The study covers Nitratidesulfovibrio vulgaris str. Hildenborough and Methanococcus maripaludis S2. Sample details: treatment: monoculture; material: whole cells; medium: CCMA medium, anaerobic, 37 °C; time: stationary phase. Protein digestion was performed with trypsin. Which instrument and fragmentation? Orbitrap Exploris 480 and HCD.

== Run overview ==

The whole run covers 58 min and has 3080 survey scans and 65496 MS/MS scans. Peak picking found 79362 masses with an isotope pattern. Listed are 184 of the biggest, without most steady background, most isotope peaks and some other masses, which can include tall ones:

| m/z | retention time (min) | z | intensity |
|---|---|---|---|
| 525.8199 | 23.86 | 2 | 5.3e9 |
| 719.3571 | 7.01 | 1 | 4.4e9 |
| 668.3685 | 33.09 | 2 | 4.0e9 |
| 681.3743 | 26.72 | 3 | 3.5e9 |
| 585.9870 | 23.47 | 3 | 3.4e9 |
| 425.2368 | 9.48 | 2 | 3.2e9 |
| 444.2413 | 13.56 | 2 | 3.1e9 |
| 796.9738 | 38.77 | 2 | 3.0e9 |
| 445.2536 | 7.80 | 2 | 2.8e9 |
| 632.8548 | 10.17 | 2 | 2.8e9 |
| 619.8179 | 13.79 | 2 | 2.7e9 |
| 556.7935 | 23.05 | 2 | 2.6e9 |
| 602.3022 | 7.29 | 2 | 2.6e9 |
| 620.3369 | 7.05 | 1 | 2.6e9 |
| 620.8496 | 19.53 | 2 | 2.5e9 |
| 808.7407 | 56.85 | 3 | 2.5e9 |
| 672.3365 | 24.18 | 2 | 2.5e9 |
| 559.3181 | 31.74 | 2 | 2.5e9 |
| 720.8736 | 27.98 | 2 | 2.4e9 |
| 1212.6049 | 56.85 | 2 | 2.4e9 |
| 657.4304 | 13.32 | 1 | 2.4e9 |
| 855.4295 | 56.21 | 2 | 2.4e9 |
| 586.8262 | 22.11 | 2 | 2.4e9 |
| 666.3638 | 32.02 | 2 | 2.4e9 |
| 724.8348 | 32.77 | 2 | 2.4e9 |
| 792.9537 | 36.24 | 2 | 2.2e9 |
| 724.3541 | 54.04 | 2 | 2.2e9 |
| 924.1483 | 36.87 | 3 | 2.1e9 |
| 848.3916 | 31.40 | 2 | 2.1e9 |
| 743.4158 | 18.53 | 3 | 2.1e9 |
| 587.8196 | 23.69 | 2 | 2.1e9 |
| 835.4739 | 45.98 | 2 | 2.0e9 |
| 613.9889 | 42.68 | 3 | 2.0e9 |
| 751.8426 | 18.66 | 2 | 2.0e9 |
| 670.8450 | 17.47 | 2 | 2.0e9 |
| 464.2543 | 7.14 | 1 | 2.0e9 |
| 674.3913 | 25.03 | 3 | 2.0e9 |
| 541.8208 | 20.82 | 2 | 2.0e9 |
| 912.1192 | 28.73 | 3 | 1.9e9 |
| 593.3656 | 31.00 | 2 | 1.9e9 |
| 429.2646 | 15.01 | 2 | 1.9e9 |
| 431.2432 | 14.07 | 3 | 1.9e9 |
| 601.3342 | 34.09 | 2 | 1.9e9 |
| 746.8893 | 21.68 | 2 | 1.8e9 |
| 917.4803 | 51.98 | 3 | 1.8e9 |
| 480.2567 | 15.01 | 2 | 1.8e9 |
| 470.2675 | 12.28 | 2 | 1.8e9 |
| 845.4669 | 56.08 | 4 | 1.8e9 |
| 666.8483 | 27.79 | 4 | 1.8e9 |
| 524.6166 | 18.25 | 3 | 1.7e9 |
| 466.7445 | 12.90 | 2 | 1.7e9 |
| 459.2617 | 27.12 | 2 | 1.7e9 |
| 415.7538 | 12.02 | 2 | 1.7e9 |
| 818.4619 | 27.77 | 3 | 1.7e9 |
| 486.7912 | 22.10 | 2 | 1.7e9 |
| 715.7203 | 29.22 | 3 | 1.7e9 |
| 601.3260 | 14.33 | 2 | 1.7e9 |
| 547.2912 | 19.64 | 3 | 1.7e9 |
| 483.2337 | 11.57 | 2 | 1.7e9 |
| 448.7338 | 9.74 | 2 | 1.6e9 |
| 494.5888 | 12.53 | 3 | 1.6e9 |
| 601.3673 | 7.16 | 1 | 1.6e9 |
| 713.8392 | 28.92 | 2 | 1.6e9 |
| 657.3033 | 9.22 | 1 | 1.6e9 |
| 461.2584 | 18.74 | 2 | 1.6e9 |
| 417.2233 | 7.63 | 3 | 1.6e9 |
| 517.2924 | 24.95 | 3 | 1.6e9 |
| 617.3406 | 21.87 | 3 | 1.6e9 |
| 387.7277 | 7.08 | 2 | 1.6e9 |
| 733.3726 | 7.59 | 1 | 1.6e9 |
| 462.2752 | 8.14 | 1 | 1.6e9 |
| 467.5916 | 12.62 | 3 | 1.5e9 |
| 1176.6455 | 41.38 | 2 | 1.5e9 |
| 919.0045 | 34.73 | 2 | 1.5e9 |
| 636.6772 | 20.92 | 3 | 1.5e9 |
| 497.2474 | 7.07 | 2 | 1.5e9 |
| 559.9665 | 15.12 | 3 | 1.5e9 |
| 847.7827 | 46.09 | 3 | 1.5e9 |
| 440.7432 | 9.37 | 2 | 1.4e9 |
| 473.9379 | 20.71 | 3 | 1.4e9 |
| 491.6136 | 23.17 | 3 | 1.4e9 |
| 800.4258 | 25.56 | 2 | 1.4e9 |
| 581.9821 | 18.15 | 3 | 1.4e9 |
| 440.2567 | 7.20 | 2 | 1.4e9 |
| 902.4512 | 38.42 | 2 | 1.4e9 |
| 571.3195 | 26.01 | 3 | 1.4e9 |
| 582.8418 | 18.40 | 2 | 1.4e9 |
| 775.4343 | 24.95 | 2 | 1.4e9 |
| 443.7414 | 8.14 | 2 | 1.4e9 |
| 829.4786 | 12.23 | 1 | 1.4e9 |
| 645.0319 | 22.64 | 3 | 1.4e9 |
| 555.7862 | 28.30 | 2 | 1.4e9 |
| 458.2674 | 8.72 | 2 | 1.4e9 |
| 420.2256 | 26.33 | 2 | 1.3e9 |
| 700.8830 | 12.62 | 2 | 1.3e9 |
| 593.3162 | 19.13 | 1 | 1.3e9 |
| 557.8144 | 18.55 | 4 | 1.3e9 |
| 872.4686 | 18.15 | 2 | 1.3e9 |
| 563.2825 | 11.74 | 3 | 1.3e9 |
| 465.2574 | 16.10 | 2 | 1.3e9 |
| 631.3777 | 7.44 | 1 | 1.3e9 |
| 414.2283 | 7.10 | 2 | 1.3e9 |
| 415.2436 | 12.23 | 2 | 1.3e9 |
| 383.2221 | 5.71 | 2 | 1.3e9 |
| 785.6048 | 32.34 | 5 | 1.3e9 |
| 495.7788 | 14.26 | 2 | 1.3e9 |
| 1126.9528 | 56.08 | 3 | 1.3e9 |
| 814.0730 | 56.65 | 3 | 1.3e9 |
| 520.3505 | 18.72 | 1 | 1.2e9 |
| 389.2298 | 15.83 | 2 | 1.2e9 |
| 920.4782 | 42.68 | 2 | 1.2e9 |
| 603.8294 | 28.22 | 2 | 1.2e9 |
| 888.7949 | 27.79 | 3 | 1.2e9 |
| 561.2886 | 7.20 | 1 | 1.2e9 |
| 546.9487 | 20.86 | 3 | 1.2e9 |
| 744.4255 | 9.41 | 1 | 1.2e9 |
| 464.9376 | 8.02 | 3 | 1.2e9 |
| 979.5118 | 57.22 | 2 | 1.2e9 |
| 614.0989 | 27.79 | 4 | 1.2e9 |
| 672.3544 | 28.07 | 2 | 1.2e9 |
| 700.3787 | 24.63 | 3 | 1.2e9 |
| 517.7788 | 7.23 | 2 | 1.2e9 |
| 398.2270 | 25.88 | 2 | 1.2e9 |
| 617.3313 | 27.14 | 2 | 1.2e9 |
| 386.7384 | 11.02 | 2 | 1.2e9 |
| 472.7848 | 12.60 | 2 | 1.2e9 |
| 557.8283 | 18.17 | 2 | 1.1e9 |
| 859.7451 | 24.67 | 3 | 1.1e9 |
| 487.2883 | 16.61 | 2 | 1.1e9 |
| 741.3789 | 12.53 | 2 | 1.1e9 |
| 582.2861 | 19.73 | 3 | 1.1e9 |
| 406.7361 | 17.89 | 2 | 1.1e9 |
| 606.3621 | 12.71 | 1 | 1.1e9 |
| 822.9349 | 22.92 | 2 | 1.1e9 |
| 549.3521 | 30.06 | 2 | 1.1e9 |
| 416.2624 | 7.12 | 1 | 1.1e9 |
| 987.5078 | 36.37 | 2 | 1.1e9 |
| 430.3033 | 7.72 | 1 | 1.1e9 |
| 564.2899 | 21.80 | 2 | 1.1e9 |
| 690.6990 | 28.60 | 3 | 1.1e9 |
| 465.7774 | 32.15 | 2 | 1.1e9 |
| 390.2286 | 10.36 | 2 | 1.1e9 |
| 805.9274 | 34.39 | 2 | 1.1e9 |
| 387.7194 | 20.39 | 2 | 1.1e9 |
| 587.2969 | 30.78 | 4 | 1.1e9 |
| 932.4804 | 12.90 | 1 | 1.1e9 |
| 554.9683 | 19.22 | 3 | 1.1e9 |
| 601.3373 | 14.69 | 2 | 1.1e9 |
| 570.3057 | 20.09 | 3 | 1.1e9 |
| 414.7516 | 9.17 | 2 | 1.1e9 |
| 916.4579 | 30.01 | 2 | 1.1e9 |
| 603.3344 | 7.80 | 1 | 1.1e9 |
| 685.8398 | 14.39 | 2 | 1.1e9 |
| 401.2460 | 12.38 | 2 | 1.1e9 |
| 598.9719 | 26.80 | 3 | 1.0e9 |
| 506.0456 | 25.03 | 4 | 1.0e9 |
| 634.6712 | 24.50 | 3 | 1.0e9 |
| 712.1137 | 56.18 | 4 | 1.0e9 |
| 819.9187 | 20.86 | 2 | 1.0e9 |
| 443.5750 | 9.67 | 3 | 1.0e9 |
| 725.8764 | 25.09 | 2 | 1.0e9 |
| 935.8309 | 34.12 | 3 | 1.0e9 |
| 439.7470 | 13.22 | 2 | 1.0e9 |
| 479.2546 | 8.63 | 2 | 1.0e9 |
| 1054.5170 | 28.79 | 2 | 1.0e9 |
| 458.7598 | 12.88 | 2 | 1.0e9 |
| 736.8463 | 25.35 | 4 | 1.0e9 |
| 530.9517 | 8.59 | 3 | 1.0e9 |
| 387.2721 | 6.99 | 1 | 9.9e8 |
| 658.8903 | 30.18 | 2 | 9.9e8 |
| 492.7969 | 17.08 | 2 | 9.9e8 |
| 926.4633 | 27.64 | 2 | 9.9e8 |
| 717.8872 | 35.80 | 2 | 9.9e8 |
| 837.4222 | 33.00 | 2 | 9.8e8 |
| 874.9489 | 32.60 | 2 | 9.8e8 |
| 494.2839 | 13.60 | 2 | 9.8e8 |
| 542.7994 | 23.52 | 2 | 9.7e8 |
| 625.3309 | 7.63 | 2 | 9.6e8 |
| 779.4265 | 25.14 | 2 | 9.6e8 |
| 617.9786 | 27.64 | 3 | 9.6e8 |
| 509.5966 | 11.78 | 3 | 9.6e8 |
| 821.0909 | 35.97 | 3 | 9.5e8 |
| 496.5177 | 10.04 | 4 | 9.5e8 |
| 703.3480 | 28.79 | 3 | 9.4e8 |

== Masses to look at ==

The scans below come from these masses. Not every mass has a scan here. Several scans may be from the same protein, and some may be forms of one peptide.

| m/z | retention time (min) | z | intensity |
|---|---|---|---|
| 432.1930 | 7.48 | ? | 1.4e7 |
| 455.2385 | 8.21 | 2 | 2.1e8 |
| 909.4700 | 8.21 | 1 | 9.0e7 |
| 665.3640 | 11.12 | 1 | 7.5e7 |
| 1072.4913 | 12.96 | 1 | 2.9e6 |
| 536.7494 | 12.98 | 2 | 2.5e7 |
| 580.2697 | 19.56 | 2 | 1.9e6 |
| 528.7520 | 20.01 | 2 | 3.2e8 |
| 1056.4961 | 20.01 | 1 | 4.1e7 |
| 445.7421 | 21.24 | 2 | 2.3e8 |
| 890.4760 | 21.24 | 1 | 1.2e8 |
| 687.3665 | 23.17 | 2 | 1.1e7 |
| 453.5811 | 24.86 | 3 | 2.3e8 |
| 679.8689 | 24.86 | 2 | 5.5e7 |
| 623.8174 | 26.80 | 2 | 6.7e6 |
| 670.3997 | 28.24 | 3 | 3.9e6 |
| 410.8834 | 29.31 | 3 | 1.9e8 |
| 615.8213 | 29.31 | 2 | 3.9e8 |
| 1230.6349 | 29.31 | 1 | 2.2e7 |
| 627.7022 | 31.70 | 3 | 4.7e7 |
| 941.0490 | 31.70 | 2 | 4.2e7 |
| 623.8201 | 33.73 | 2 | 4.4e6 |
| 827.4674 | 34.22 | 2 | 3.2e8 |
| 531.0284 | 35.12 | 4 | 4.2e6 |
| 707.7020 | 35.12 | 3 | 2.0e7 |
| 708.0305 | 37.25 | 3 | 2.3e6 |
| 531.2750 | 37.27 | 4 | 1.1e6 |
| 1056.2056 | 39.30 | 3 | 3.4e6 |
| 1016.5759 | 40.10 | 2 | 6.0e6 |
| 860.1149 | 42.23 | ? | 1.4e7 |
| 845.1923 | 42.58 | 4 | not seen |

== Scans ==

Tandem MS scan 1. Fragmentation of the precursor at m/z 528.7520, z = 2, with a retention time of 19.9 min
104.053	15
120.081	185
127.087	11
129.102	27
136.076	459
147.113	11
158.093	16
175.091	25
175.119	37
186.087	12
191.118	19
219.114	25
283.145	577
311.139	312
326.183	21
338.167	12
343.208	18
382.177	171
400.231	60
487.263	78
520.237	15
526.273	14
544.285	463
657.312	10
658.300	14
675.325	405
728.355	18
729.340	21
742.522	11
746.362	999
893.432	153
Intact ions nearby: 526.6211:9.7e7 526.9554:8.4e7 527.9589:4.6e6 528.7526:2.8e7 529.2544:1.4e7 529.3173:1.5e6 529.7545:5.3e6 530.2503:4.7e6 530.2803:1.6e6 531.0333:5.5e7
Peptide candidates: {"YFAMGSGPAR": "almost certain, 99%"}
Source protein: Methenyltetrahydromethanopterin cyclohydrolase (mch, Q6LY02)
Matched peaks: 175.119: y1; 343.208: y3; 400.231: y4; 487.263: y5; 544.285: y6; 675.325: y7; 338.167: y7(2+); 746.362: y8; 893.432: y9; 311.139: b2; 382.177: b3; 158.093: y1-17; 326.183: y3-17; 526.273: y6-18; 657.312: y7-18; 658.300: y7-17; 728.355: y8-18; 729.340: y8-17; 283.145: a2; 520.237: parent-17(2+); 191.118: internal FA-28; 219.114: internal FA; 104.053: Imm-M; 120.081: Imm-F; 136.076: Imm-Y

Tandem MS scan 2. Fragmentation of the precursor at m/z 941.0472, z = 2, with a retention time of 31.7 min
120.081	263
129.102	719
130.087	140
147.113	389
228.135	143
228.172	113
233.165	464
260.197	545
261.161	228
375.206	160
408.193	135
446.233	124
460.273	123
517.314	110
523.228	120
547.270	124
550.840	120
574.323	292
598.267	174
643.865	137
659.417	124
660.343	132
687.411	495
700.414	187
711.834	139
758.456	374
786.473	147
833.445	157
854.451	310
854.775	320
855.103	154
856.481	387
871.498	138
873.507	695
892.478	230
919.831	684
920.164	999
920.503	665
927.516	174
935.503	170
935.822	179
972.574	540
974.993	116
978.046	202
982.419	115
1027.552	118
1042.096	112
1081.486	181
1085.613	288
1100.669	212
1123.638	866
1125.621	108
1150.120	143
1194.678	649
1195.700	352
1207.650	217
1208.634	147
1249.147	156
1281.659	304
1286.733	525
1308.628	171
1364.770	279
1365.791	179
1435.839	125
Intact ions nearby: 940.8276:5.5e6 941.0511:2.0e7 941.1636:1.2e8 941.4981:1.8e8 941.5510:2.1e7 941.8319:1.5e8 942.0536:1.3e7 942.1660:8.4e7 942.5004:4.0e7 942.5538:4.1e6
Peptide candidates: {"VKFAAGIAPVAPVIGDDLK": "almost certain, 99%"}
Source protein: Methenyltetrahydromethanopterin cyclohydrolase (mch, Q6LY02)
Matched peaks: 147.113: y1; 260.197: y2; 547.270: y5; 856.481: y8; 927.516: y9; 1123.638: y11; 1194.678: y12; 1364.770: y14; 1435.839: y15; 228.172: b2; 517.314: b5; 687.411: b7; 758.456: b8; 129.102: y1-18; 130.087: y1-17; 120.081: Imm-F
Likely co-fragmented peptide: FLM[+15.9949]DESKDVNINIGEKVSVLNAEIK [z=3] - 261.161: b2; 408.193: b3; 574.323: y5; 786.473: y7; 873.507: y8; 972.574: y9; 982.419: b8; 1081.486: b9; 1100.669: y10; 1286.733: y12

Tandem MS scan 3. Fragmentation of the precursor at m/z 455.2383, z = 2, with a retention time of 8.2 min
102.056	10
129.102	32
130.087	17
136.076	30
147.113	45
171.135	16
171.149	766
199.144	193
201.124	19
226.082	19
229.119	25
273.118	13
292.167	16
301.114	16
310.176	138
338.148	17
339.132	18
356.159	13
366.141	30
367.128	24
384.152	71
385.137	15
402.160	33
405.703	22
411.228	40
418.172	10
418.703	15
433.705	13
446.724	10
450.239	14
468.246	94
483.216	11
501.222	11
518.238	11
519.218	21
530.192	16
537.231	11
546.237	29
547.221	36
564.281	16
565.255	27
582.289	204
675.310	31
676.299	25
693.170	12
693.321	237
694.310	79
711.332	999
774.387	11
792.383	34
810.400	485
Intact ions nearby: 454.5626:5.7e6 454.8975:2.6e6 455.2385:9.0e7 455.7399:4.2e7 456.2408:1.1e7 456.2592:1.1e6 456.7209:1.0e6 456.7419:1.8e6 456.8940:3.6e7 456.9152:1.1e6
Peptide candidates: {"VVENGTYK": "almost certain, 99%"}
Source protein: Methenyltetrahydromethanopterin cyclohydrolase (mch, Q6LY02)
Matched peaks: 147.113: y1; 310.176: y2; 411.228: y3; 468.246: y4; 582.289: y5; 711.332: y6; 810.400: y7; 405.703: y7(2+); 199.144: b2; 129.102: y1-18; 130.087: y1-17; 292.167: y2-18; 450.239: y4-18; 564.281: y5-18; 693.321: y6-18; 694.310: y6-17; 792.383: y7-18; 171.149: a2; 446.724: parent-17(2+); 201.124: internal VE-28; 229.119: internal VE; 273.118: internal NGT; 301.114: internal ENG; 402.160: internal ENGT; 102.056: Imm-E; 136.076: Imm-Y

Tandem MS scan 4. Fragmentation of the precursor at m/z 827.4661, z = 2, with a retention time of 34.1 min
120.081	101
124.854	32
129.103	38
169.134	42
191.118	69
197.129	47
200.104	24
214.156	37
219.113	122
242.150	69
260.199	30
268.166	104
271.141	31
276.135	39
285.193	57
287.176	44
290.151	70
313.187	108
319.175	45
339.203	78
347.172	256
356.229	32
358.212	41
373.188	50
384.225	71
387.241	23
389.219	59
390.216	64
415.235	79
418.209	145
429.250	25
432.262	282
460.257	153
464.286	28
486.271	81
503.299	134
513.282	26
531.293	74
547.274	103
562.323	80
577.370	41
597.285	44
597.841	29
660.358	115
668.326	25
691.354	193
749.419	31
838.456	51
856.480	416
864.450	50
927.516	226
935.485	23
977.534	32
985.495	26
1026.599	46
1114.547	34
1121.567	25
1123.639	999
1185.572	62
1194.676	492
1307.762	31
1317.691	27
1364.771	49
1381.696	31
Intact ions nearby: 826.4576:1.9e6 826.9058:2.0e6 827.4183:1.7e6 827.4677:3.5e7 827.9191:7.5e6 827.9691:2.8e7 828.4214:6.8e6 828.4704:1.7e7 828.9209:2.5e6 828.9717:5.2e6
Relative to scan 2, this peptide measures about 227.16 Da lighter. Recurring here: scan 2's y2, y5, y8, y9, y11, y12 and y14. Shifted by that mass: scan 2's b5 to 290.151 (b3 here), b7 to 460.257 (b5 here), b8 to 531.293 (b6 here).
Peptide candidates: {"FAAGIAPVAPVIGDDLK": "almost certain, 99%"}
Source protein: Methenyltetrahydromethanopterin cyclohydrolase (mch, Q6LY02)
Matched peaks: 260.199: y2; 547.274: y5; 660.358: y6; 856.480: y8; 927.516: y9; 1123.639: y11; 562.323: y11(2+); 1194.676: y12; 597.841: y12(2+); 1307.762: y13; 1364.771: y14; 219.113: b2; 290.151: b3; 347.172: b4; 460.257: b5; 531.293: b6; 129.103: y1-18; 513.282: b6-18; 191.118: a2; 319.175: a4; 432.262: a5; 503.299: a6; 169.134: internal PV-28; 197.129: internal PV; 200.104: internal AAG; 242.150: internal AGI; 268.166: internal APV; 313.187: internal AAGI; 339.203: internal GIAP; 464.286: internal PVAPV; 577.370: internal PVAPVI; 120.081: Imm-F
Likely co-fragmented peptide: SSVPVAEM[+15.9949]FGFAGAIR [z=2] - 838.456: y8; 985.495: y9; 1185.572: y11; 1381.696: y13

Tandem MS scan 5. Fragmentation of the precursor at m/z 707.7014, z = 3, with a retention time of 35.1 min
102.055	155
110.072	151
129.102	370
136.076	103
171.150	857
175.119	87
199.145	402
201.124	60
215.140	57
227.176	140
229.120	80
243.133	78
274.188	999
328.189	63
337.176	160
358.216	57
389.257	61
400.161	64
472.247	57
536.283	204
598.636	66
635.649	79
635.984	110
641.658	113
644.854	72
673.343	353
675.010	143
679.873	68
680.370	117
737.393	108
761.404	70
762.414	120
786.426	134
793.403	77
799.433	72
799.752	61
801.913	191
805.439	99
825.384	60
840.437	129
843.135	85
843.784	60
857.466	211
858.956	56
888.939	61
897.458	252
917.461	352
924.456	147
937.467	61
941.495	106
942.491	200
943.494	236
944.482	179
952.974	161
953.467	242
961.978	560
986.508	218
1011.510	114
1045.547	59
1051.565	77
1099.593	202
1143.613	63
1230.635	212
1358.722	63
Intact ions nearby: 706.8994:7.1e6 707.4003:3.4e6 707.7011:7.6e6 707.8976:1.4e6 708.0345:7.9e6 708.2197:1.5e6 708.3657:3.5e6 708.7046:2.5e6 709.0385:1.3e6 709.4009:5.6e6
Compared with scan 3, the neutral mass is about 1211.62 Da heavier. Recurring here: that scan's b2. Moved by the same mass, divided by the ion's charge: that scan's y1 to 1358.722 (y11 here), y7(2+) to 1011.510 (y17(2+) here).
Peptide candidates: {"VVENGTYKMLEALHFDVR": "almost certain, 99%"}
Source protein: Methenyltetrahydromethanopterin cyclohydrolase (mch, Q6LY02)
Matched peaks: 175.119: y1; 274.188: y2; 536.283: y4; 673.343: y5; 337.176: y5(2+); 786.426: y6; 857.466: y7; 986.508: y8; 1099.593: y9; 1230.635: y10; 1358.722: y11; 679.873: y11(2+); 761.404: y12(2+); 840.437: y14(2+); 897.458: y15(2+); 598.636: y15(3+); 961.978: y16(2+); 641.658: y16(3+); 1011.510: y17(2+); 199.145: b2; 328.189: b3; 793.403: b14(2+); 924.456: b16(2+); 888.939: y15-17(2+); 952.974: y16-18(2+); 953.467: y16-17(2+); 171.150: a2; 201.124: internal VE-28; 215.140: internal LE-28; 229.120: internal VE; 243.133: internal LE; 400.161: internal HFD; 102.055: Imm-E; 110.072: Imm-H; 136.076: Imm-Y

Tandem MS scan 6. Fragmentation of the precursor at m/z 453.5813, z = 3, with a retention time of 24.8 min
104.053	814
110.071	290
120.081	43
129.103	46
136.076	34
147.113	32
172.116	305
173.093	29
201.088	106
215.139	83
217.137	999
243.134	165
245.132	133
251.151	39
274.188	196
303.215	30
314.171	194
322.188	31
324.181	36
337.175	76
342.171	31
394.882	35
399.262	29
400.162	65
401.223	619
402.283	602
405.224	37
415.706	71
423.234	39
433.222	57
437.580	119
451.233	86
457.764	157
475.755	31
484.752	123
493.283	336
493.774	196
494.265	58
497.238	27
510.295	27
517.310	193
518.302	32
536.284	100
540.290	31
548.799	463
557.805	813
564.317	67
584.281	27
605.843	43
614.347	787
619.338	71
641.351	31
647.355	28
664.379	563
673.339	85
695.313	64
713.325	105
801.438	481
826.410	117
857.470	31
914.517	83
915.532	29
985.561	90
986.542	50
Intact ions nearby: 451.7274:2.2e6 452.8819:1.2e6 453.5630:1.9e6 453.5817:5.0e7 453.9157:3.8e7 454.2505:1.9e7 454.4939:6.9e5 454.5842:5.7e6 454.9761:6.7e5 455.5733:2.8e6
Peptide candidates: {"MLEALHFDVRK": "almost certain, 99%"}
Source protein: Methenyltetrahydromethanopterin cyclohydrolase (mch, Q6LY02)
Matched peaks: 147.113: y1; 303.215: y2; 402.283: y3; 517.310: y4; 664.379: y5; 801.438: y6; 401.223: y6(2+); 914.517: y7; 457.764: y7(2+); 985.561: y8; 493.283: y8(2+); 557.805: y9(2+); 614.347: y10(2+); 245.132: b2; 129.103: y1-18; 647.355: y5-17; 324.181: y5-17(2+); 548.799: y9-18(2+); 540.290: b5-18; 217.137: a2; 173.093: internal EA-28; 201.088: internal EA; 215.139: internal LE-28; 243.134: internal LE; 251.151: internal LH; 314.171: internal LEA; 322.188: internal ALH; 400.162: internal HFD; 451.233: internal EALH; 104.053: Imm-M; 110.071: Imm-H; 120.081: Imm-F

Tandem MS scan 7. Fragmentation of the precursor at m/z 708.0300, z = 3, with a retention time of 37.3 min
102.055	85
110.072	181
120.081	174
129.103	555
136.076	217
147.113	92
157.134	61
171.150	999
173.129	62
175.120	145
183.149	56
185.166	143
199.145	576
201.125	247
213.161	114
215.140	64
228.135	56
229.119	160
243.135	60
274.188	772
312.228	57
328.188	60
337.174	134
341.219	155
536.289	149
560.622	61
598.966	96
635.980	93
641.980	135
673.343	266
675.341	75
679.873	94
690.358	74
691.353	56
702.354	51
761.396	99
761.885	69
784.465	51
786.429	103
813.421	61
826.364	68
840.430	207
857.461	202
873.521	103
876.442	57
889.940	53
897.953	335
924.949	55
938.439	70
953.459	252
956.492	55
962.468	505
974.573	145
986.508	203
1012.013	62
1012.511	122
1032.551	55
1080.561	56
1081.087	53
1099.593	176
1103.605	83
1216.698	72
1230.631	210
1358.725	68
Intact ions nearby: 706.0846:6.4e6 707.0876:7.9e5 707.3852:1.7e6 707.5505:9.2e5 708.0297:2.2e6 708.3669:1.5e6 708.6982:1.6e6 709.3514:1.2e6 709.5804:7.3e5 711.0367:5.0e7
Against scan 5, this peptide measures about 0.99 Da heavier. Recurring here: that scan's y7, y8, y9, y10, y11, y11(2+), y12(2+) and y14(2+). Shifted by that mass, divided by the ion's charge: scan 5's b16(2+) to 924.949, y15(2+) to 897.953, y15(3+) to 598.966, y16(2+) to 962.468, y16(3+) to 641.980.
Peptide candidates: {"VVEN[+0.9840]GTYKMLEALHFDVR": "almost certain, 99%"}
Source protein: Methenyltetrahydromethanopterin cyclohydrolase (mch, Q6LY02)
Matched peaks: 175.120: y1; 274.188: y2; 536.289: y4; 673.343: y5; 337.174: y5(2+); 786.429: y6; 857.461: y7; 986.508: y8; 1099.593: y9; 1230.631: y10; 1358.725: y11; 679.873: y11(2+); 761.396: y12(2+); 840.430: y14(2+); 897.953: y15(2+); 598.966: y15(3+); 962.468: y16(2+); 641.980: y16(3+); 1012.013: y17(2+); 199.145: b2; 328.188: b3; 924.949: b16(2+); 953.459: y16-18(2+); 171.150: a2; 702.354: parent-17(3+); 201.125: internal VE-28; 215.140: internal LE-28; 229.119: internal VE; 243.135: internal LE; 102.055: Imm-E; 110.072: Imm-H; 120.081: Imm-F; 136.076: Imm-Y; 1012.511: y17(2+) 13C

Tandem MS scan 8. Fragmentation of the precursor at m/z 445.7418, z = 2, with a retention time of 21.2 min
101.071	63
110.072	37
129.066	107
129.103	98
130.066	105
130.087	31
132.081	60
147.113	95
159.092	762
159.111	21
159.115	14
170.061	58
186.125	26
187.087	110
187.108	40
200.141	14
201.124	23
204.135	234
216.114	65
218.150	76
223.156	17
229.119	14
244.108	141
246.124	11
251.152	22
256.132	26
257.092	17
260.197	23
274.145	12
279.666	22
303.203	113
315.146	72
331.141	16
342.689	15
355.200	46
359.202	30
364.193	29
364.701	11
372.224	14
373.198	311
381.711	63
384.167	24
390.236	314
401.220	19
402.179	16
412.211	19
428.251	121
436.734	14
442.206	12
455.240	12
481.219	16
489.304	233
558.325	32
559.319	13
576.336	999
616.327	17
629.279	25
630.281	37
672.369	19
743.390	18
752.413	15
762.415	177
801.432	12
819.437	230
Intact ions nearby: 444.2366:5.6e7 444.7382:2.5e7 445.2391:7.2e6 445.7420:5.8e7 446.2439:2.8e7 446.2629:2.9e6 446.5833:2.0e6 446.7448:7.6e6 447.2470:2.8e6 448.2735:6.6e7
Peptide candidates: {"AGWSVSVGK": "almost certain, 99%"}
Source protein: Methenyltetrahydromethanopterin cyclohydrolase (mch, Q6LY02)
Matched peaks: 147.113: y1; 204.135: y2; 303.203: y3; 390.236: y4; 489.304: y5; 576.336: y6; 762.415: y7; 381.711: y7(2+); 819.437: y8; 129.066: b2; 315.146: b3; 402.179: b4; 129.103: y1-18; 130.087: y1-17; 186.125: y2-18; 187.108: y2-17; 372.224: y4-18; 558.325: y6-18; 279.666: y6-18(2+); 373.198: y7-17(2+); 801.432: y8-18; 401.220: y8-18(2+); 384.167: b4-18; 101.071: a2; 436.734: parent-18(2+); 216.114: internal GW-28; 244.108: internal GW; 331.141: internal GWS; 159.092: Imm-W

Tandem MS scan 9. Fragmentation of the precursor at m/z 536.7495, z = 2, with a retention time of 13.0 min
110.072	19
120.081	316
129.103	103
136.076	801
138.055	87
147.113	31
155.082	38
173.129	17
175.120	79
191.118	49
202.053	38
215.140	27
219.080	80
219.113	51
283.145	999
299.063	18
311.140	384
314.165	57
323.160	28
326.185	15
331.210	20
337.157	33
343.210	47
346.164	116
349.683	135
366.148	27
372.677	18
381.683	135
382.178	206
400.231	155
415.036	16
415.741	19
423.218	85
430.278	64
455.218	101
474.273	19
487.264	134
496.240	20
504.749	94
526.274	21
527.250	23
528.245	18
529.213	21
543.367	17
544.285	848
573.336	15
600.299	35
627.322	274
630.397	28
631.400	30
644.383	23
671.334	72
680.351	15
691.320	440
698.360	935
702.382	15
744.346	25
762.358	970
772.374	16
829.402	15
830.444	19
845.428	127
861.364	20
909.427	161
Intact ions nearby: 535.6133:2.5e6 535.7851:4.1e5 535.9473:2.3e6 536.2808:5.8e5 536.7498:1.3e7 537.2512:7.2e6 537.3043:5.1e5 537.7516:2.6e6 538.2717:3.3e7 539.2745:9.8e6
Relative to scan 1, the neutral mass is about 16.00 Da heavier. The peaks in common include that scan's b2, b3, y1, y3, y4, y5 and y6. Moved by the same mass, divided by the ion's charge: that scan's y7 to 691.320, y7(2+) to 346.164, y8 to 762.358, y9 to 909.427.
Peptide candidates: {"YFAM[+15.9949]GSGPAR": "almost certain, 99%"}
Source protein: Methenyltetrahydromethanopterin cyclohydrolase (mch, Q6LY02)
Matched peaks: 175.120: y1; 343.210: y3; 400.231: y4; 487.264: y5; 544.285: y6; 691.320: y7; 346.164: y7(2+); 762.358: y8; 381.683: y8(2+); 909.427: y9; 455.218: y9(2+); 311.140: b2; 382.178: b3; 529.213: b4; 326.185: y3-17; 526.274: y6-18; 627.322: y7-64; 314.165: y7-64(2+); 337.157: y7-18(2+); 698.360: y8-64; 744.346: y8-18; 349.683: y8-64(2+); 372.677: y8-18(2+); 845.428: y9-64; 423.218: y9-64(2+); 283.145: a2; 504.749: parent-64(2+); 155.082: internal GP; 191.118: internal FA-28; 219.080: internal AM[+15.9949]; 219.113: internal FA; 366.148: internal FAM[+15.9949]; 120.081: Imm-F; 136.076: Imm-Y
Likely co-fragmented peptide: LDRNTGNGM[+15.9949]SIVVGR [z=3] - 331.210: y3; 430.278: y4; 543.367: y5; 630.397: y6

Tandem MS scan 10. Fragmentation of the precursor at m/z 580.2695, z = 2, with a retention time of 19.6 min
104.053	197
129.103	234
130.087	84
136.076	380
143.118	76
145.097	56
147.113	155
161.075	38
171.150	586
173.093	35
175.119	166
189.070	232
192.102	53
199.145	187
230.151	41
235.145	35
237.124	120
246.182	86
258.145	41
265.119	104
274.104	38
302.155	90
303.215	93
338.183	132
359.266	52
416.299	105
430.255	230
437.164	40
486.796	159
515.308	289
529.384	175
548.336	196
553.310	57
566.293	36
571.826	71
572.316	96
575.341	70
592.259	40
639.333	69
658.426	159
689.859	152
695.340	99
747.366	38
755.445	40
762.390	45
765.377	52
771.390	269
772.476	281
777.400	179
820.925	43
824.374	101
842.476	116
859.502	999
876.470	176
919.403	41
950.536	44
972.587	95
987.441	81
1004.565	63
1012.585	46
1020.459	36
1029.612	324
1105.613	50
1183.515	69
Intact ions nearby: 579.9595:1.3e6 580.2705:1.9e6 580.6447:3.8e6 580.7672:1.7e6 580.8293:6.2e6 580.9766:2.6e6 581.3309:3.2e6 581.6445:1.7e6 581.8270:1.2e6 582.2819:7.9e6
Peptide candidates: {"ATYEEIDYR": "highly likely, 90%"}
Source protein: Methenyltetrahydromethanopterin cyclohydrolase (mch, Q6LY02)
Matched peaks: 175.119: y1; 338.183: y2; 566.293: y4; 695.340: y5; 824.374: y6; 987.441: y7; 173.093: b2; 145.097: a2; 136.076: Imm-Y
Likely co-fragmented peptide: VVYTGDTKVSDTDLVK [z=3] - 147.113: y1; 199.145: b2; 246.182: y2; 359.266: y3; 575.341: y5; 777.400: y7; 876.470: y8; 1004.565: y9; 1105.613: y10

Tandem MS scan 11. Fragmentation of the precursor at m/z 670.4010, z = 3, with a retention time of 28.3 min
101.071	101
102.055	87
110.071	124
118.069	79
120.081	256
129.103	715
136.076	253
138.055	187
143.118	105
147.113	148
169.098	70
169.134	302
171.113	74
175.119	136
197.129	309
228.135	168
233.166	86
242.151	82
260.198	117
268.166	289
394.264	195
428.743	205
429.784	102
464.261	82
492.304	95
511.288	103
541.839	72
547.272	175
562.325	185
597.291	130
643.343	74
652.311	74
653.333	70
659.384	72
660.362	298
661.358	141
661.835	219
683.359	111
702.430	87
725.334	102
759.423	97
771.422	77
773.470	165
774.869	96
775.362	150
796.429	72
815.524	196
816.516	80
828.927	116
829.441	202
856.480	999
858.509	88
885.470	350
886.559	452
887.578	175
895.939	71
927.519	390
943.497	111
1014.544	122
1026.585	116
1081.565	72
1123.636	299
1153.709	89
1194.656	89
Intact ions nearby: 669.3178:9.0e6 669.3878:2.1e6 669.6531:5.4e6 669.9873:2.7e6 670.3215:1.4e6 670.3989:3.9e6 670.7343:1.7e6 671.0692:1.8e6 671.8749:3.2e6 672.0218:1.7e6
Relative to scan 2, this peptide measures about 128.10 Da heavier. The peaks in common include scan 2's y1, y2, y5, y8, y9 and y11. Moved by the same mass: scan 2's b7 to 815.524 (b8 here), b8 to 886.559 (b9 here).
Peptide candidates: {"KVKFAAGIAPVAPVIGDDLK": "almost certain, 99%"}
Source protein: Methenyltetrahydromethanopterin cyclohydrolase (mch, Q6LY02)
Matched peaks: 147.113: y1; 260.198: y2; 547.272: y5; 660.362: y6; 759.423: y7; 856.480: y8; 428.743: y8(2+); 927.519: y9; 464.261: y9(2+); 1026.585: y10; 1123.636: y11; 562.325: y11(2+); 702.430: b7; 815.524: b8; 886.559: b9; 492.304: b10(2+); 541.839: b11(2+); 1153.709: b12; 129.103: y1-18; 143.118: internal GI-28; 169.098: internal AP; 169.134: internal PV-28; 171.113: internal GI; 197.129: internal PV; 242.151: internal AGI; 268.166: internal APV; 597.291: internal PVIGDD; 120.081: Imm-F

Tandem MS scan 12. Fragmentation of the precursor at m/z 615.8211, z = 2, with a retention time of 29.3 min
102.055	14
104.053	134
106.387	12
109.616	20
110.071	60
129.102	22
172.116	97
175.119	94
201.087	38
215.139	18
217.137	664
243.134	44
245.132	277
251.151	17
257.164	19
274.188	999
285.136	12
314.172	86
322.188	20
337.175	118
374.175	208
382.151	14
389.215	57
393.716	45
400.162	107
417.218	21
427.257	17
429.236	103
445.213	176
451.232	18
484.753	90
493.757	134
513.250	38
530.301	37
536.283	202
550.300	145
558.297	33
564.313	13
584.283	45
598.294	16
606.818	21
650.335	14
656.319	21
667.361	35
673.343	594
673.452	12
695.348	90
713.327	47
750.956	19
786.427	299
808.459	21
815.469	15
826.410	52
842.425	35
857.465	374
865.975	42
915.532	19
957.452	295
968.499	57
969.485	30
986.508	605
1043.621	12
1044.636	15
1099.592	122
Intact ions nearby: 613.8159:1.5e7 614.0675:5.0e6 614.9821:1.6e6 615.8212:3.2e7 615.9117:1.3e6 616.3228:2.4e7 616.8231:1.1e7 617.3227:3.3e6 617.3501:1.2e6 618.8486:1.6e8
Compared with scan 6, this peptide measures about 128.09 Da lighter. Recurring here: scan 6's b2. Moved by the same mass: scan 6's y2 to 175.119 (y1 here), y3 to 274.188 (y2 here), y4 to 389.215 (y3 here), y5 to 536.283 (y4 here), y6 to 673.343 (y5 here).
Peptide candidates: {"MLEALHFDVR": "almost certain, 99%"}
Source protein: Methenyltetrahydromethanopterin cyclohydrolase (mch, Q6LY02)
Matched peaks: 175.119: y1; 274.188: y2; 389.215: y3; 536.283: y4; 673.343: y5; 337.175: y5(2+); 786.427: y6; 393.716: y6(2+); 857.465: y7; 429.236: y7(2+); 986.508: y8; 493.757: y8(2+); 1099.592: y9; 550.300: y9(2+); 245.132: b2; 374.175: b3; 445.213: b4; 558.297: b5; 842.425: b7; 957.452: b8; 257.164: y2-17; 656.319: y5-17; 968.499: y8-18; 969.485: y8-17; 484.753: y8-18(2+); 217.137: a2; 417.218: a4; 530.301: a5; 606.818: parent-18(2+); 201.087: internal EA; 215.139: internal LE-28; 243.134: internal LE; 251.151: internal LH; 285.136: internal HF; 314.172: internal LEA; 322.188: internal ALH; 400.162: internal HFD; 427.257: internal LEAL; 451.232: internal EALH; 513.250: internal LHFD; 102.055: Imm-E; 104.053: Imm-M; 110.071: Imm-H

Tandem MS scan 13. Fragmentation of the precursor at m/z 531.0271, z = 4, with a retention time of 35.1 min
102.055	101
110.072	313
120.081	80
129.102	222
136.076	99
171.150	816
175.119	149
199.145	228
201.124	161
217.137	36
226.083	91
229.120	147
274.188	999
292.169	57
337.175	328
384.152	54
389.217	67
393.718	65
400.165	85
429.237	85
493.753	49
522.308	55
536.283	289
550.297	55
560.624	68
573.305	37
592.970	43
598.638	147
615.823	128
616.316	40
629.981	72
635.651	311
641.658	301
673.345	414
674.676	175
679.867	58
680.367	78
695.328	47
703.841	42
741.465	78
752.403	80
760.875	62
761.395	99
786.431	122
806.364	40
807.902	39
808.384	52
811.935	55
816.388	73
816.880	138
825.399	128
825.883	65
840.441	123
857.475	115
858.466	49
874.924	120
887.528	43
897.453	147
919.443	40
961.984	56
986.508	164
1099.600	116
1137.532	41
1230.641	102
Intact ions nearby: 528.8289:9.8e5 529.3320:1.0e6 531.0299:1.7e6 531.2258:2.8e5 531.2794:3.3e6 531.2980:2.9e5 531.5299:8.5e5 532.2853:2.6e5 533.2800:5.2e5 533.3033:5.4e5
The same neutral mass as scan 5, in a different charge state and at about the same time. Shared peaks include scan 5's y10, y11(2+), y12(2+), y14(2+), y15(2+), y15(3+), y16(2+) and y16(3+).
Peptide candidates: {"VVENGTYKMLEALHFDVR": "almost certain, 99%"}
Source protein: Methenyltetrahydromethanopterin cyclohydrolase (mch, Q6LY02)
Matched peaks: 175.119: y1; 274.188: y2; 389.217: y3; 536.283: y4; 673.345: y5; 337.175: y5(2+); 786.431: y6; 393.718: y6(2+); 857.475: y7; 429.237: y7(2+); 986.508: y8; 493.753: y8(2+); 1099.600: y9; 550.297: y9(2+); 1230.641: y10; 615.823: y10(2+); 679.867: y11(2+); 761.395: y12(2+); 811.935: y13(2+); 840.441: y14(2+); 560.624: y14(3+); 897.453: y15(2+); 598.638: y15(3+); 961.984: y16(2+); 641.658: y16(3+); 674.676: y17(3+); 199.145: b2; 752.403: y12-18(2+); 171.150: a2; 201.124: internal VE-28; 229.120: internal VE; 292.169: internal YK; 400.165: internal HFD; 102.055: Imm-E; 110.072: Imm-H; 120.081: Imm-F; 136.076: Imm-Y; 680.367: y11(2+) 13C

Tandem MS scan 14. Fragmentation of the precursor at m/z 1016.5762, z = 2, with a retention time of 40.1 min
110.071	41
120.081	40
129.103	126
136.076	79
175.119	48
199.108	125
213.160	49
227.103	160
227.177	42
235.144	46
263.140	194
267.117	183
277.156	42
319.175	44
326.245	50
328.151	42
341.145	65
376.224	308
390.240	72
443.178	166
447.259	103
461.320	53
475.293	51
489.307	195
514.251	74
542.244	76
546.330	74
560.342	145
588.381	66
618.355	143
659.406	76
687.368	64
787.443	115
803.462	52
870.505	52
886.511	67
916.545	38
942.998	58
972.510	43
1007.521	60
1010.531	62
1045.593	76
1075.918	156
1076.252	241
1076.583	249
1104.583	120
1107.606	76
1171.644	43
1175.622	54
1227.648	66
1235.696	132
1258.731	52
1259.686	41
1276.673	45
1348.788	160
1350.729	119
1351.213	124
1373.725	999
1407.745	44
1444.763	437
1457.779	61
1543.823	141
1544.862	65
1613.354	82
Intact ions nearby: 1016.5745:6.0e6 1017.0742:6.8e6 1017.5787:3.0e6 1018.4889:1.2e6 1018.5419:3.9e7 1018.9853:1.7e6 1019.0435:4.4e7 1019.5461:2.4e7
Peptide candidates: {"VYLLVAPTASMVGAVQISGR": "almost certain, 99%"}
Source protein: Methenyltetrahydromethanopterin cyclohydrolase (mch, Q6LY02)
Matched peaks: 175.119: y1; 319.175: y3; 787.443: y8; 886.511: y9; 1104.583: y11; 1175.622: y12; 1276.673: y13; 687.368: y14(2+); 1444.763: y15; 1543.823: y16; 263.140: b2; 376.224: b3; 489.307: b4; 588.381: b5; 659.406: b6; 235.144: a2; 199.108: internal PT; 213.160: internal LV; 227.177: internal LL; 277.156: internal YL; 326.245: internal LLV; 390.240: internal YLL; 136.076: Imm-Y

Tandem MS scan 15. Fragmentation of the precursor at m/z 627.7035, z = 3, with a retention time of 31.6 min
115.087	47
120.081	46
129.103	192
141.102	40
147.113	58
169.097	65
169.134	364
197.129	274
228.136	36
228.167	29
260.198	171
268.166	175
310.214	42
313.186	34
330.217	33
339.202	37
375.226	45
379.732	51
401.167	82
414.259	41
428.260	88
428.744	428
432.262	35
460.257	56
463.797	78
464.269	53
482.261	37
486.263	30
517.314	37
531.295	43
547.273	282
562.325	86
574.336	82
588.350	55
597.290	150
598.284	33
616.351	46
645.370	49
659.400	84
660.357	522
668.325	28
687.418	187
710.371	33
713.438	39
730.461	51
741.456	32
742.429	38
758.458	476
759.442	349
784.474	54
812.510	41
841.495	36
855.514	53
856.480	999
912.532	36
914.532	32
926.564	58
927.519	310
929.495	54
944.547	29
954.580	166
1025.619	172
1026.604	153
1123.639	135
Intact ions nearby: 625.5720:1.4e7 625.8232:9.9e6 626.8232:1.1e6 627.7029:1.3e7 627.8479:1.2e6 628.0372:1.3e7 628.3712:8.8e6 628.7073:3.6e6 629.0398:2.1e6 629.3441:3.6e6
The same neutral mass as scan 2, in a different charge state and at about the same time. Shared peaks include scan 2's b7, b8, y1, y2, y5, y8, y9 and y11.
Peptide candidates: {"VKFAAGIAPVAPVIGDDLK": "almost certain, 99%"}
Source protein: Methenyltetrahydromethanopterin cyclohydrolase (mch, Q6LY02)
Matched peaks: 147.113: y1; 260.198: y2; 375.226: y3; 547.273: y5; 660.357: y6; 856.480: y8; 428.744: y8(2+); 927.519: y9; 1123.639: y11; 562.325: y11(2+); 517.314: b5; 574.336: b6; 687.418: b7; 758.458: b8; 379.732: b8(2+); 855.514: b9; 428.260: b9(2+); 954.580: b10; 1025.619: b11; 129.103: y1-18; 659.400: b14-17(2+); 730.461: a8; 141.102: internal AP-28; 169.097: internal AP; 169.134: internal PV-28; 197.129: internal PV; 268.166: internal APV; 310.214: internal PVI; 313.186: internal AAGI; 339.202: internal GIAP; 401.167: internal IGDD; 482.261: internal PVIGD; 597.290: internal PVIGDD; 120.081: Imm-F

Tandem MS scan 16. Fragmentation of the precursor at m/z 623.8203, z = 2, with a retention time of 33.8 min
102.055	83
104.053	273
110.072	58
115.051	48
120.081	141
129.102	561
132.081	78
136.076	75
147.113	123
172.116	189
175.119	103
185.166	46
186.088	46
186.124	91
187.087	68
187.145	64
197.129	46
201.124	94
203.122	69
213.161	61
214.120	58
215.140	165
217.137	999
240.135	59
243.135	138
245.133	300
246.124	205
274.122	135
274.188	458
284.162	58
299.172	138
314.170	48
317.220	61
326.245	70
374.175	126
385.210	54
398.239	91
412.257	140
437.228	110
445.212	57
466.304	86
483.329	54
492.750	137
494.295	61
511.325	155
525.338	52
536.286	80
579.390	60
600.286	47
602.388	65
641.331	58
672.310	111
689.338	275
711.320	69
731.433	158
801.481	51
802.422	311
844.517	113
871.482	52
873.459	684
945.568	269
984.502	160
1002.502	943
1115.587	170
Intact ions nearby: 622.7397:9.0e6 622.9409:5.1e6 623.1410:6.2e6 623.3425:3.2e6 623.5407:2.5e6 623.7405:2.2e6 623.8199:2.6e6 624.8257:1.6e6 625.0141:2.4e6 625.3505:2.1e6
Against scan 12, the neutral mass is about 16.00 Da heavier. Recurring here: that scan's b2, b3, b4, y1, y2 and y4. Shifted by that mass: scan 12's y5 to 689.338, y6 to 802.422, y7 to 873.459, y8 to 1002.502, y9 to 1115.587.
Peptide candidates: {"MLEALH[+15.9949]FDVR": "highly likely, 90%"}
Source protein: Methenyltetrahydromethanopterin cyclohydrolase (mch, Q6LY02)
Matched peaks: 175.119: y1; 274.188: y2; 536.286: y4; 689.338: y5; 802.422: y6; 873.459: y7; 1002.502: y8; 1115.587: y9; 245.133: b2; 374.175: b3; 445.212: b4; 672.310: y5-17; 492.750: y8-18(2+); 217.137: a2; 215.140: internal LE-28; 243.135: internal LE; 314.170: internal LEA; 102.055: Imm-E; 104.053: Imm-M; 110.072: Imm-H; 120.081: Imm-F

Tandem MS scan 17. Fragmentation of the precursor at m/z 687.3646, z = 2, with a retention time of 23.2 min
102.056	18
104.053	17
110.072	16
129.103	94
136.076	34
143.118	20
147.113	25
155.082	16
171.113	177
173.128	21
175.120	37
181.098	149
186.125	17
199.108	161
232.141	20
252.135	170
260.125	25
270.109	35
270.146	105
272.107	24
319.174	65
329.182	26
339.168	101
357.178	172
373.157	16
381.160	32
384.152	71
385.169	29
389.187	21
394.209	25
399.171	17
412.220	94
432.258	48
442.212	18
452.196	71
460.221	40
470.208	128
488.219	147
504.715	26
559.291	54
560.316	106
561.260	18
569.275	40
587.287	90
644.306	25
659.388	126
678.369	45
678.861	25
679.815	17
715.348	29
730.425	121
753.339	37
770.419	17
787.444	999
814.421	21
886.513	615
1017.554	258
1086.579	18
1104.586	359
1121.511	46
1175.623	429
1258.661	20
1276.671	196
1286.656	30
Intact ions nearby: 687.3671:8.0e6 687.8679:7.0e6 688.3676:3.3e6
Compared with scan 14, the neutral mass is about 658.42 Da lighter. Recurring here: that scan's y1, y3, y8, y9, y11, y12 and y13.
Peptide candidates: {"PTASMVGAVQISGR": "almost certain, 99%"}
Source protein: Methenyltetrahydromethanopterin cyclohydrolase (mch, Q6LY02)
Matched peaks: 175.120: y1; 232.141: y2; 319.174: y3; 432.258: y4; 560.316: y5; 659.388: y6; 730.425: y7; 787.444: y8; 886.513: y9; 1017.554: y10; 1104.586: y11; 1175.623: y12; 1276.671: y13; 199.108: b2; 270.146: b3; 357.178: b4; 488.219: b5; 587.287: b6; 644.306: b7; 715.348: b8; 814.421: b9; 770.419: y8-17; 1086.579: y11-18; 1258.661: y13-18; 181.098: b2-18; 252.135: b3-18; 339.168: b4-18; 470.208: b5-18; 569.275: b6-18; 171.113: a2; 329.182: a4; 460.221: a5; 559.291: a6; 260.125: internal TAS; 389.187: internal ASMV; 104.053: Imm-M

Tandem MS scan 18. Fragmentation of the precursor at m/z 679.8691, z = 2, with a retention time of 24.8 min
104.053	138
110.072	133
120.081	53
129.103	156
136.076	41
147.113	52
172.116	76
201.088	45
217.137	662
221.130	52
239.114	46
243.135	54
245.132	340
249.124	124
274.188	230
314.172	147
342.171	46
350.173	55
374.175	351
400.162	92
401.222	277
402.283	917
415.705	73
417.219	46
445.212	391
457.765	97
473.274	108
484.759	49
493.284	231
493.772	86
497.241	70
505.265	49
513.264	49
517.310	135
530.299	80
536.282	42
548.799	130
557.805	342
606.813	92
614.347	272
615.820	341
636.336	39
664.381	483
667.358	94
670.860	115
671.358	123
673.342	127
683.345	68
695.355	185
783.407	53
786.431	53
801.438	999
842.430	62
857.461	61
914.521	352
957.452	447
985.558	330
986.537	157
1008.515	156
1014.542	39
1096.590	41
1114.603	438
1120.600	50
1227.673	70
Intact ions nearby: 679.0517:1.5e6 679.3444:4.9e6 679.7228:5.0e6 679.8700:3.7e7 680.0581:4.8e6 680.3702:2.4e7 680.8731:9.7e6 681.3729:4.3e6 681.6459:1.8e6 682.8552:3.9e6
Same neutral mass as scan 6, at another charge and at about the same time. Recurring here: scan 6's y6, y6(2+), y7, y7(2+), y8, y8(2+), y9(2+) and y10(2+).
Peptide candidates: {"MLEALHFDVRK": "almost certain, 99%"}
Source protein: Methenyltetrahydromethanopterin cyclohydrolase (mch, Q6LY02)
Matched peaks: 147.113: y1; 402.283: y3; 517.310: y4; 664.381: y5; 801.438: y6; 401.222: y6(2+); 914.521: y7; 457.765: y7(2+); 985.558: y8; 493.284: y8(2+); 1114.603: y9; 557.805: y9(2+); 614.347: y10(2+); 245.132: b2; 374.175: b3; 445.212: b4; 695.355: b6; 842.430: b7; 957.452: b8; 606.813: b10(2+); 129.103: y1-18; 1096.590: y9-18; 548.799: y9-18(2+); 217.137: a2; 417.219: a4; 667.358: a6; 670.860: parent-18(2+); 671.358: parent-17(2+); 201.088: internal EA; 243.135: internal LE; 314.172: internal LEA; 400.162: internal HFD; 104.053: Imm-M; 110.072: Imm-H; 120.081: Imm-F

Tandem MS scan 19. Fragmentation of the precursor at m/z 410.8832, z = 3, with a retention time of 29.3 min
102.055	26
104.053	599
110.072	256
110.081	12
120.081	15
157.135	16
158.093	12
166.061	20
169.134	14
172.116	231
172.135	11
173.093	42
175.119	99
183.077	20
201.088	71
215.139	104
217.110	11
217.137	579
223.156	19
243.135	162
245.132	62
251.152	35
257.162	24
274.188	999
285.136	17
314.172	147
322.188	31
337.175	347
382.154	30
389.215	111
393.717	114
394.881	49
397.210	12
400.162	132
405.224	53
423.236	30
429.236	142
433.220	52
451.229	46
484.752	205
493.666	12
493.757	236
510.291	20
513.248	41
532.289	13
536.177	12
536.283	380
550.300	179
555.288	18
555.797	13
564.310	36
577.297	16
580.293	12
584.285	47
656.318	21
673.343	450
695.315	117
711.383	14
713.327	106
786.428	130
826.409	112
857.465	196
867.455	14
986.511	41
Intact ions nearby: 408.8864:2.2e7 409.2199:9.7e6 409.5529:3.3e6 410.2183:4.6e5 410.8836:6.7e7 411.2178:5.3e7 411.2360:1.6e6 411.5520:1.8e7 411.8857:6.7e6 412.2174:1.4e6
Same neutral mass as scan 12, at another charge and at about the same time. The peaks in common include scan 12's y5(2+), y6, y6(2+), y7, y7(2+), y8, y8(2+) and y9(2+).
Peptide candidates: {"MLEALHFDVR": "almost certain, 99%"}
Source protein: Methenyltetrahydromethanopterin cyclohydrolase (mch, Q6LY02)
Matched peaks: 175.119: y1; 274.188: y2; 389.215: y3; 536.283: y4; 673.343: y5; 337.175: y5(2+); 786.428: y6; 393.717: y6(2+); 857.465: y7; 429.236: y7(2+); 986.511: y8; 493.757: y8(2+); 550.300: y9(2+); 245.132: b2; 158.093: y1-17; 257.162: y2-17; 656.318: y5-17; 484.752: y8-18(2+); 217.137: a2; 173.093: internal EA-28; 183.077: internal EA-18; 201.088: internal EA; 215.139: internal LE-28; 223.156: internal LH-28; 243.135: internal LE; 251.152: internal LH; 285.136: internal HF; 314.172: internal LEA; 322.188: internal ALH; 400.162: internal HFD; 451.229: internal EALH; 513.248: internal LHFD; 102.055: Imm-E; 104.053: Imm-M; 110.072: Imm-H; 120.081: Imm-F

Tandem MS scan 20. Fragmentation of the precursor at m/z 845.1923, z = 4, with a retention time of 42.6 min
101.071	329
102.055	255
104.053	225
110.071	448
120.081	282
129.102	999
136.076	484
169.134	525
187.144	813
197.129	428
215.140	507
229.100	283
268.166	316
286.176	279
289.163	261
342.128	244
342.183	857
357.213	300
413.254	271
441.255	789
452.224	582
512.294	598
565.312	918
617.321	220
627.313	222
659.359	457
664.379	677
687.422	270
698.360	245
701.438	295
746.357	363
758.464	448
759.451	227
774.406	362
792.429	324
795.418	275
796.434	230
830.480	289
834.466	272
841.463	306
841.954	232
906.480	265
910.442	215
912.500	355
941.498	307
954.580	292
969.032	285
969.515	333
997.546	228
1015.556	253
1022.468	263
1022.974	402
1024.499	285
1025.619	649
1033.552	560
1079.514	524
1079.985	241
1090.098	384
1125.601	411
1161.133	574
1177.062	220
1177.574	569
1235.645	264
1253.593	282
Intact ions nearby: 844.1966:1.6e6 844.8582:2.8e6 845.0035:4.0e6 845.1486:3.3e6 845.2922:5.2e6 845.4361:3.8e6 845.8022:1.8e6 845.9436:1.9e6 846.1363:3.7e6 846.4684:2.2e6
Relative to scan 15, this peptide measures about 1496.65 Da heavier. Recurring here: that scan's b7, b8, b10 and b11. Moved by the same mass, divided by the ion's charge: that scan's y8(2+) to 1177.062 (y22(2+) here).
Peptide candidates: {"VKFAAGIAPVAPVIGDDLKMMGATNDMVLYGGR": "highly likely, 90%"}
Source protein: Methenyltetrahydromethanopterin cyclohydrolase (mch, Q6LY02)
Matched peaks: 289.163: y3; 452.224: y4; 565.312: y5; 664.379: y6; 795.418: y7; 910.442: y8; 1024.499: y9; 1253.593: y12; 627.313: y12(2+); 1022.468: y19(2+); 1177.062: y22(2+); 687.422: b7; 758.464: b8; 954.580: b10; 1025.619: b11; 997.546: b20(2+); 268.166: internal APV; 357.213: internal DLK; 104.053: Imm-M; 120.081: Imm-F; 136.076: Imm-Y; 1022.974: y19(2+) 13C; 1177.574: y22(2+) 13C

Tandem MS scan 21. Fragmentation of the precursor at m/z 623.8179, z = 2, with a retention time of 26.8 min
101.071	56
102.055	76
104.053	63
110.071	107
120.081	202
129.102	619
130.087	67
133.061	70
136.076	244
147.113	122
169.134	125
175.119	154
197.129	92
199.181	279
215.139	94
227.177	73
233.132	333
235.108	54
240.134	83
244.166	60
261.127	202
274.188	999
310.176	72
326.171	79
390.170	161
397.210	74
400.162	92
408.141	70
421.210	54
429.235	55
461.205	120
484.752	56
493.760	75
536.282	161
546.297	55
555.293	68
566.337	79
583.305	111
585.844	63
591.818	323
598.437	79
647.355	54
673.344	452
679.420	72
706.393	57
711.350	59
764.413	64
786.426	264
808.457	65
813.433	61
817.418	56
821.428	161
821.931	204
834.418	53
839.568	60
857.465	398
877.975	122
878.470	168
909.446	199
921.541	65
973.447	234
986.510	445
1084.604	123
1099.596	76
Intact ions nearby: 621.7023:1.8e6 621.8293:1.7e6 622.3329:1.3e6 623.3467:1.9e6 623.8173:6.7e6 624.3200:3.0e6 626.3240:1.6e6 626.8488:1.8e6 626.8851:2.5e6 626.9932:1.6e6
The same precursor as scan 16, but 7 min earlier. A modification may sit on another residue here, which would move the fragments between the two sites. Recurring here: scan 16's y1, y2 and y4.
Peptide candidates: {"M[+15.9949]LEALHFDVR": "almost certain, 99%"}
Source protein: Methenyltetrahydromethanopterin cyclohydrolase (mch, Q6LY02)
Matched peaks: 175.119: y1; 274.188: y2; 536.282: y4; 673.344: y5; 786.426: y6; 857.465: y7; 429.235: y7(2+); 986.510: y8; 493.760: y8(2+); 1099.596: y9; 261.127: b2; 390.170: b3; 461.205: b4; 711.350: b6; 973.447: b8; 484.752: y8-18(2+); 197.129: b2-64; 326.171: b3-64; 397.210: b4-64; 647.355: b6-64; 909.446: b8-64; 233.132: a2; 591.818: parent-64(2+); 400.162: internal HFD; 102.055: Imm-E; 104.053: Imm-M; 110.071: Imm-H; 120.081: Imm-F

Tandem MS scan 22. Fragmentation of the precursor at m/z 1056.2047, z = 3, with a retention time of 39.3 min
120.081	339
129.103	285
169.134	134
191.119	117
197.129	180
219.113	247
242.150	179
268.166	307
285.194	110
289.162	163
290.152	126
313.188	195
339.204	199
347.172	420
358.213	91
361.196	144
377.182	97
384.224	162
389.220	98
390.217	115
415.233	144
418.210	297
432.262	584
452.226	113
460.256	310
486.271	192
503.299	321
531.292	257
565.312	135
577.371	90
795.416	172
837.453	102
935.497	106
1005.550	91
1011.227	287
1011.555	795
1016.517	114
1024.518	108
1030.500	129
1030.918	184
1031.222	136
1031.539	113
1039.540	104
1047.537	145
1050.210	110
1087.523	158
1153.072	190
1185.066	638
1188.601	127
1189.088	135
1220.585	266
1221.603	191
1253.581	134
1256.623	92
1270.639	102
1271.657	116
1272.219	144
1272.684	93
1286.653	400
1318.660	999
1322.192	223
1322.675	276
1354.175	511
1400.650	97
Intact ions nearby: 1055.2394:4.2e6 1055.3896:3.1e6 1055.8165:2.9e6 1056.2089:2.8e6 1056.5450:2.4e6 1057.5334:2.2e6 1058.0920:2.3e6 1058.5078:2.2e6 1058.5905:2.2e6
Compared with scan 20, the neutral mass is about 211.15 Da lighter. Shared peaks include that scan's y3, y4, y5, y7 and y12.
Peptide candidates: {"FAAGIAPVAPVIGDDLKMM[+15.9949]GATNDMVLYGGR": "more likely than not, 75%", "FAAGIAPVAPVIGDDLKM[+15.9949]MGATNDMVLYGGR": "less likely, 10%"}
Source protein: Methenyltetrahydromethanopterin cyclohydrolase (mch, Q6LY02)
Matched peaks (best match): 289.162: y3; 452.226: y4; 565.312: y5; 795.416: y7; 1253.581: y12; 1400.650: y13; 1185.066: y22(2+); 1220.585: y23(2+); 1318.660: y25(2+); 1354.175: y26(2+); 219.113: b2; 290.152: b3; 347.172: b4; 460.256: b5; 531.292: b6; 1153.072: y22-64(2+); 1286.653: y25-64(2+); 191.119: a2; 432.262: a5; 503.299: a6; 1050.210: parent-18(3+); 242.150: internal AGI; 268.166: internal APV; 313.188: internal AAGI; 339.204: internal GIAP; 577.371: internal PVAPVI; 120.081: Imm-F

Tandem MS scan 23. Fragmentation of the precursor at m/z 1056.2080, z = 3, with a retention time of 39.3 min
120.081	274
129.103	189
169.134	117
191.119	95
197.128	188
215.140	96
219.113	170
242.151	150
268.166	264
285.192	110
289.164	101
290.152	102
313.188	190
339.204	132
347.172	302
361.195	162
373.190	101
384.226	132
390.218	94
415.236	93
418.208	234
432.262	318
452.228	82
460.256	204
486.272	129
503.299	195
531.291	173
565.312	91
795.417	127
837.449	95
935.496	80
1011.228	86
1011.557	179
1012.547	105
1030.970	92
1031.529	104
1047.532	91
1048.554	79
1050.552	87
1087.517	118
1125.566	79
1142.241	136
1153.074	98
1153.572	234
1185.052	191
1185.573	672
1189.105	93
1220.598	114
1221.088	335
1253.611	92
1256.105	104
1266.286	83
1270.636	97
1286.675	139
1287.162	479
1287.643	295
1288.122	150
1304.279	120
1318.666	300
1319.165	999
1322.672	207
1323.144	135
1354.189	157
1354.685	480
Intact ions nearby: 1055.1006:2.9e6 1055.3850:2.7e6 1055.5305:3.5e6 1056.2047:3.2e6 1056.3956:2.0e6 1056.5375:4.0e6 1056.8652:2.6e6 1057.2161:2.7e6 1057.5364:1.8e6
Against scan 20, this peptide measures about 211.14 Da lighter. Shared peaks include scan 20's y3, y4, y5, y7 and y12.
Peptide candidates: {"FAAGIAPVAPVIGDDLKMM[+15.9949]GATNDMVLYGGR": "about even, 55%", "FAAGIAPVAPVIGDDLKM[+15.9949]MGATNDMVLYGGR": "less likely, 35%"}
Source protein: Methenyltetrahydromethanopterin cyclohydrolase (mch, Q6LY02)
Matched peaks (best match): 289.164: y3; 452.228: y4; 565.312: y5; 795.417: y7; 1253.611: y12; 1185.052: y22(2+); 1220.598: y23(2+); 1318.666: y25(2+); 1354.189: y26(2+); 219.113: b2; 290.152: b3; 347.172: b4; 460.256: b5; 531.291: b6; 1153.074: y22-64(2+); 191.119: a2; 432.262: a5; 503.299: a6; 242.151: internal AGI; 268.166: internal APV; 313.188: internal AAGI; 339.204: internal GIAP; 120.081: Imm-F; 1153.572: y22-64(2+) 13C; 1354.685: y26(2+) 13C

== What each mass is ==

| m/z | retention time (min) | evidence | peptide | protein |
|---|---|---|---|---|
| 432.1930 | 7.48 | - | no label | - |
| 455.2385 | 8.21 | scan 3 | VVENGTYK | mch |
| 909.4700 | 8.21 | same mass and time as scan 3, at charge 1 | VVENGTYK | mch |
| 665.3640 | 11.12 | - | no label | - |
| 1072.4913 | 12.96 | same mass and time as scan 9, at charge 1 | YFAM[+15.9949]GSGPAR | mch |
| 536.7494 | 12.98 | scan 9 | YFAM[+15.9949]GSGPAR | mch |
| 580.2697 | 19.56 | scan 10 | ATYEEIDYR | mch |
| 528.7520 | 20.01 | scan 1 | YFAMGSGPAR | mch |
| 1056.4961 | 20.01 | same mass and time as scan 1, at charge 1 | YFAMGSGPAR | mch |
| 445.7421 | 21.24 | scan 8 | AGWSVSVGK | mch |
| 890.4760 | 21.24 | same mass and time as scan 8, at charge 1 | AGWSVSVGK | mch |
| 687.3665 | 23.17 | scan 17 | PTASMVGAVQISGR | mch |
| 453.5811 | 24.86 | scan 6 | MLEALHFDVRK | mch |
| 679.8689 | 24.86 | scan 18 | MLEALHFDVRK | mch |
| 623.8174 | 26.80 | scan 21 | M[+15.9949]LEALHFDVR | mch |
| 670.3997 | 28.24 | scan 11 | KVKFAAGIAPVAPVIGDDLK | mch |
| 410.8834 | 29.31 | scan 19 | MLEALHFDVR | mch |
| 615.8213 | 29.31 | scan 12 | MLEALHFDVR | mch |
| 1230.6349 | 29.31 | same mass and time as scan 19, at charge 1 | MLEALHFDVR | mch |
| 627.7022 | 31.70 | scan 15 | VKFAAGIAPVAPVIGDDLK | mch |
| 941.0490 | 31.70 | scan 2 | VKFAAGIAPVAPVIGDDLK | mch |
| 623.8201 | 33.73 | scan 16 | MLEALH[+15.9949]FDVR | mch |
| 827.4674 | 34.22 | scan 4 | FAAGIAPVAPVIGDDLK | mch |
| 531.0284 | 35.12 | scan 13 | VVENGTYKMLEALHFDVR | mch |
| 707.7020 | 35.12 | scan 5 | VVENGTYKMLEALHFDVR | mch |
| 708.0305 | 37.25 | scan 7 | VVEN[+0.9840]GTYKMLEALHFDVR | mch |
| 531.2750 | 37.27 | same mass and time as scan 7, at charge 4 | VVEN[+0.9840]GTYKMLEALHFDVR | mch |
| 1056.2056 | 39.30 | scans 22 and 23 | FAAGIAPVAPVIGDDLKMM[+15.9949]GATNDMVLYGGR (site uncertain) | mch |
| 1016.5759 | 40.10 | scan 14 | VYLLVAPTASMVGAVQISGR | mch |
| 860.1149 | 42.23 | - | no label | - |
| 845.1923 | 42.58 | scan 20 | VKFAAGIAPVAPVIGDDLKMMGATNDMVLYGGR | mch |

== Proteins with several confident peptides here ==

- Scans 1, 2, 3, 4, 5, 6, 7, 8, 9, 10, 11, 12, 13, 14, 15, 16, 17, 18, 19, 20, 21, 22 and 23: 14 peptides of Methenyltetrahydromethanopterin cyclohydrolase (mch, Q6LY02). These scans cover residues 97-115, 123-131 and 166-237 of its 323 residues.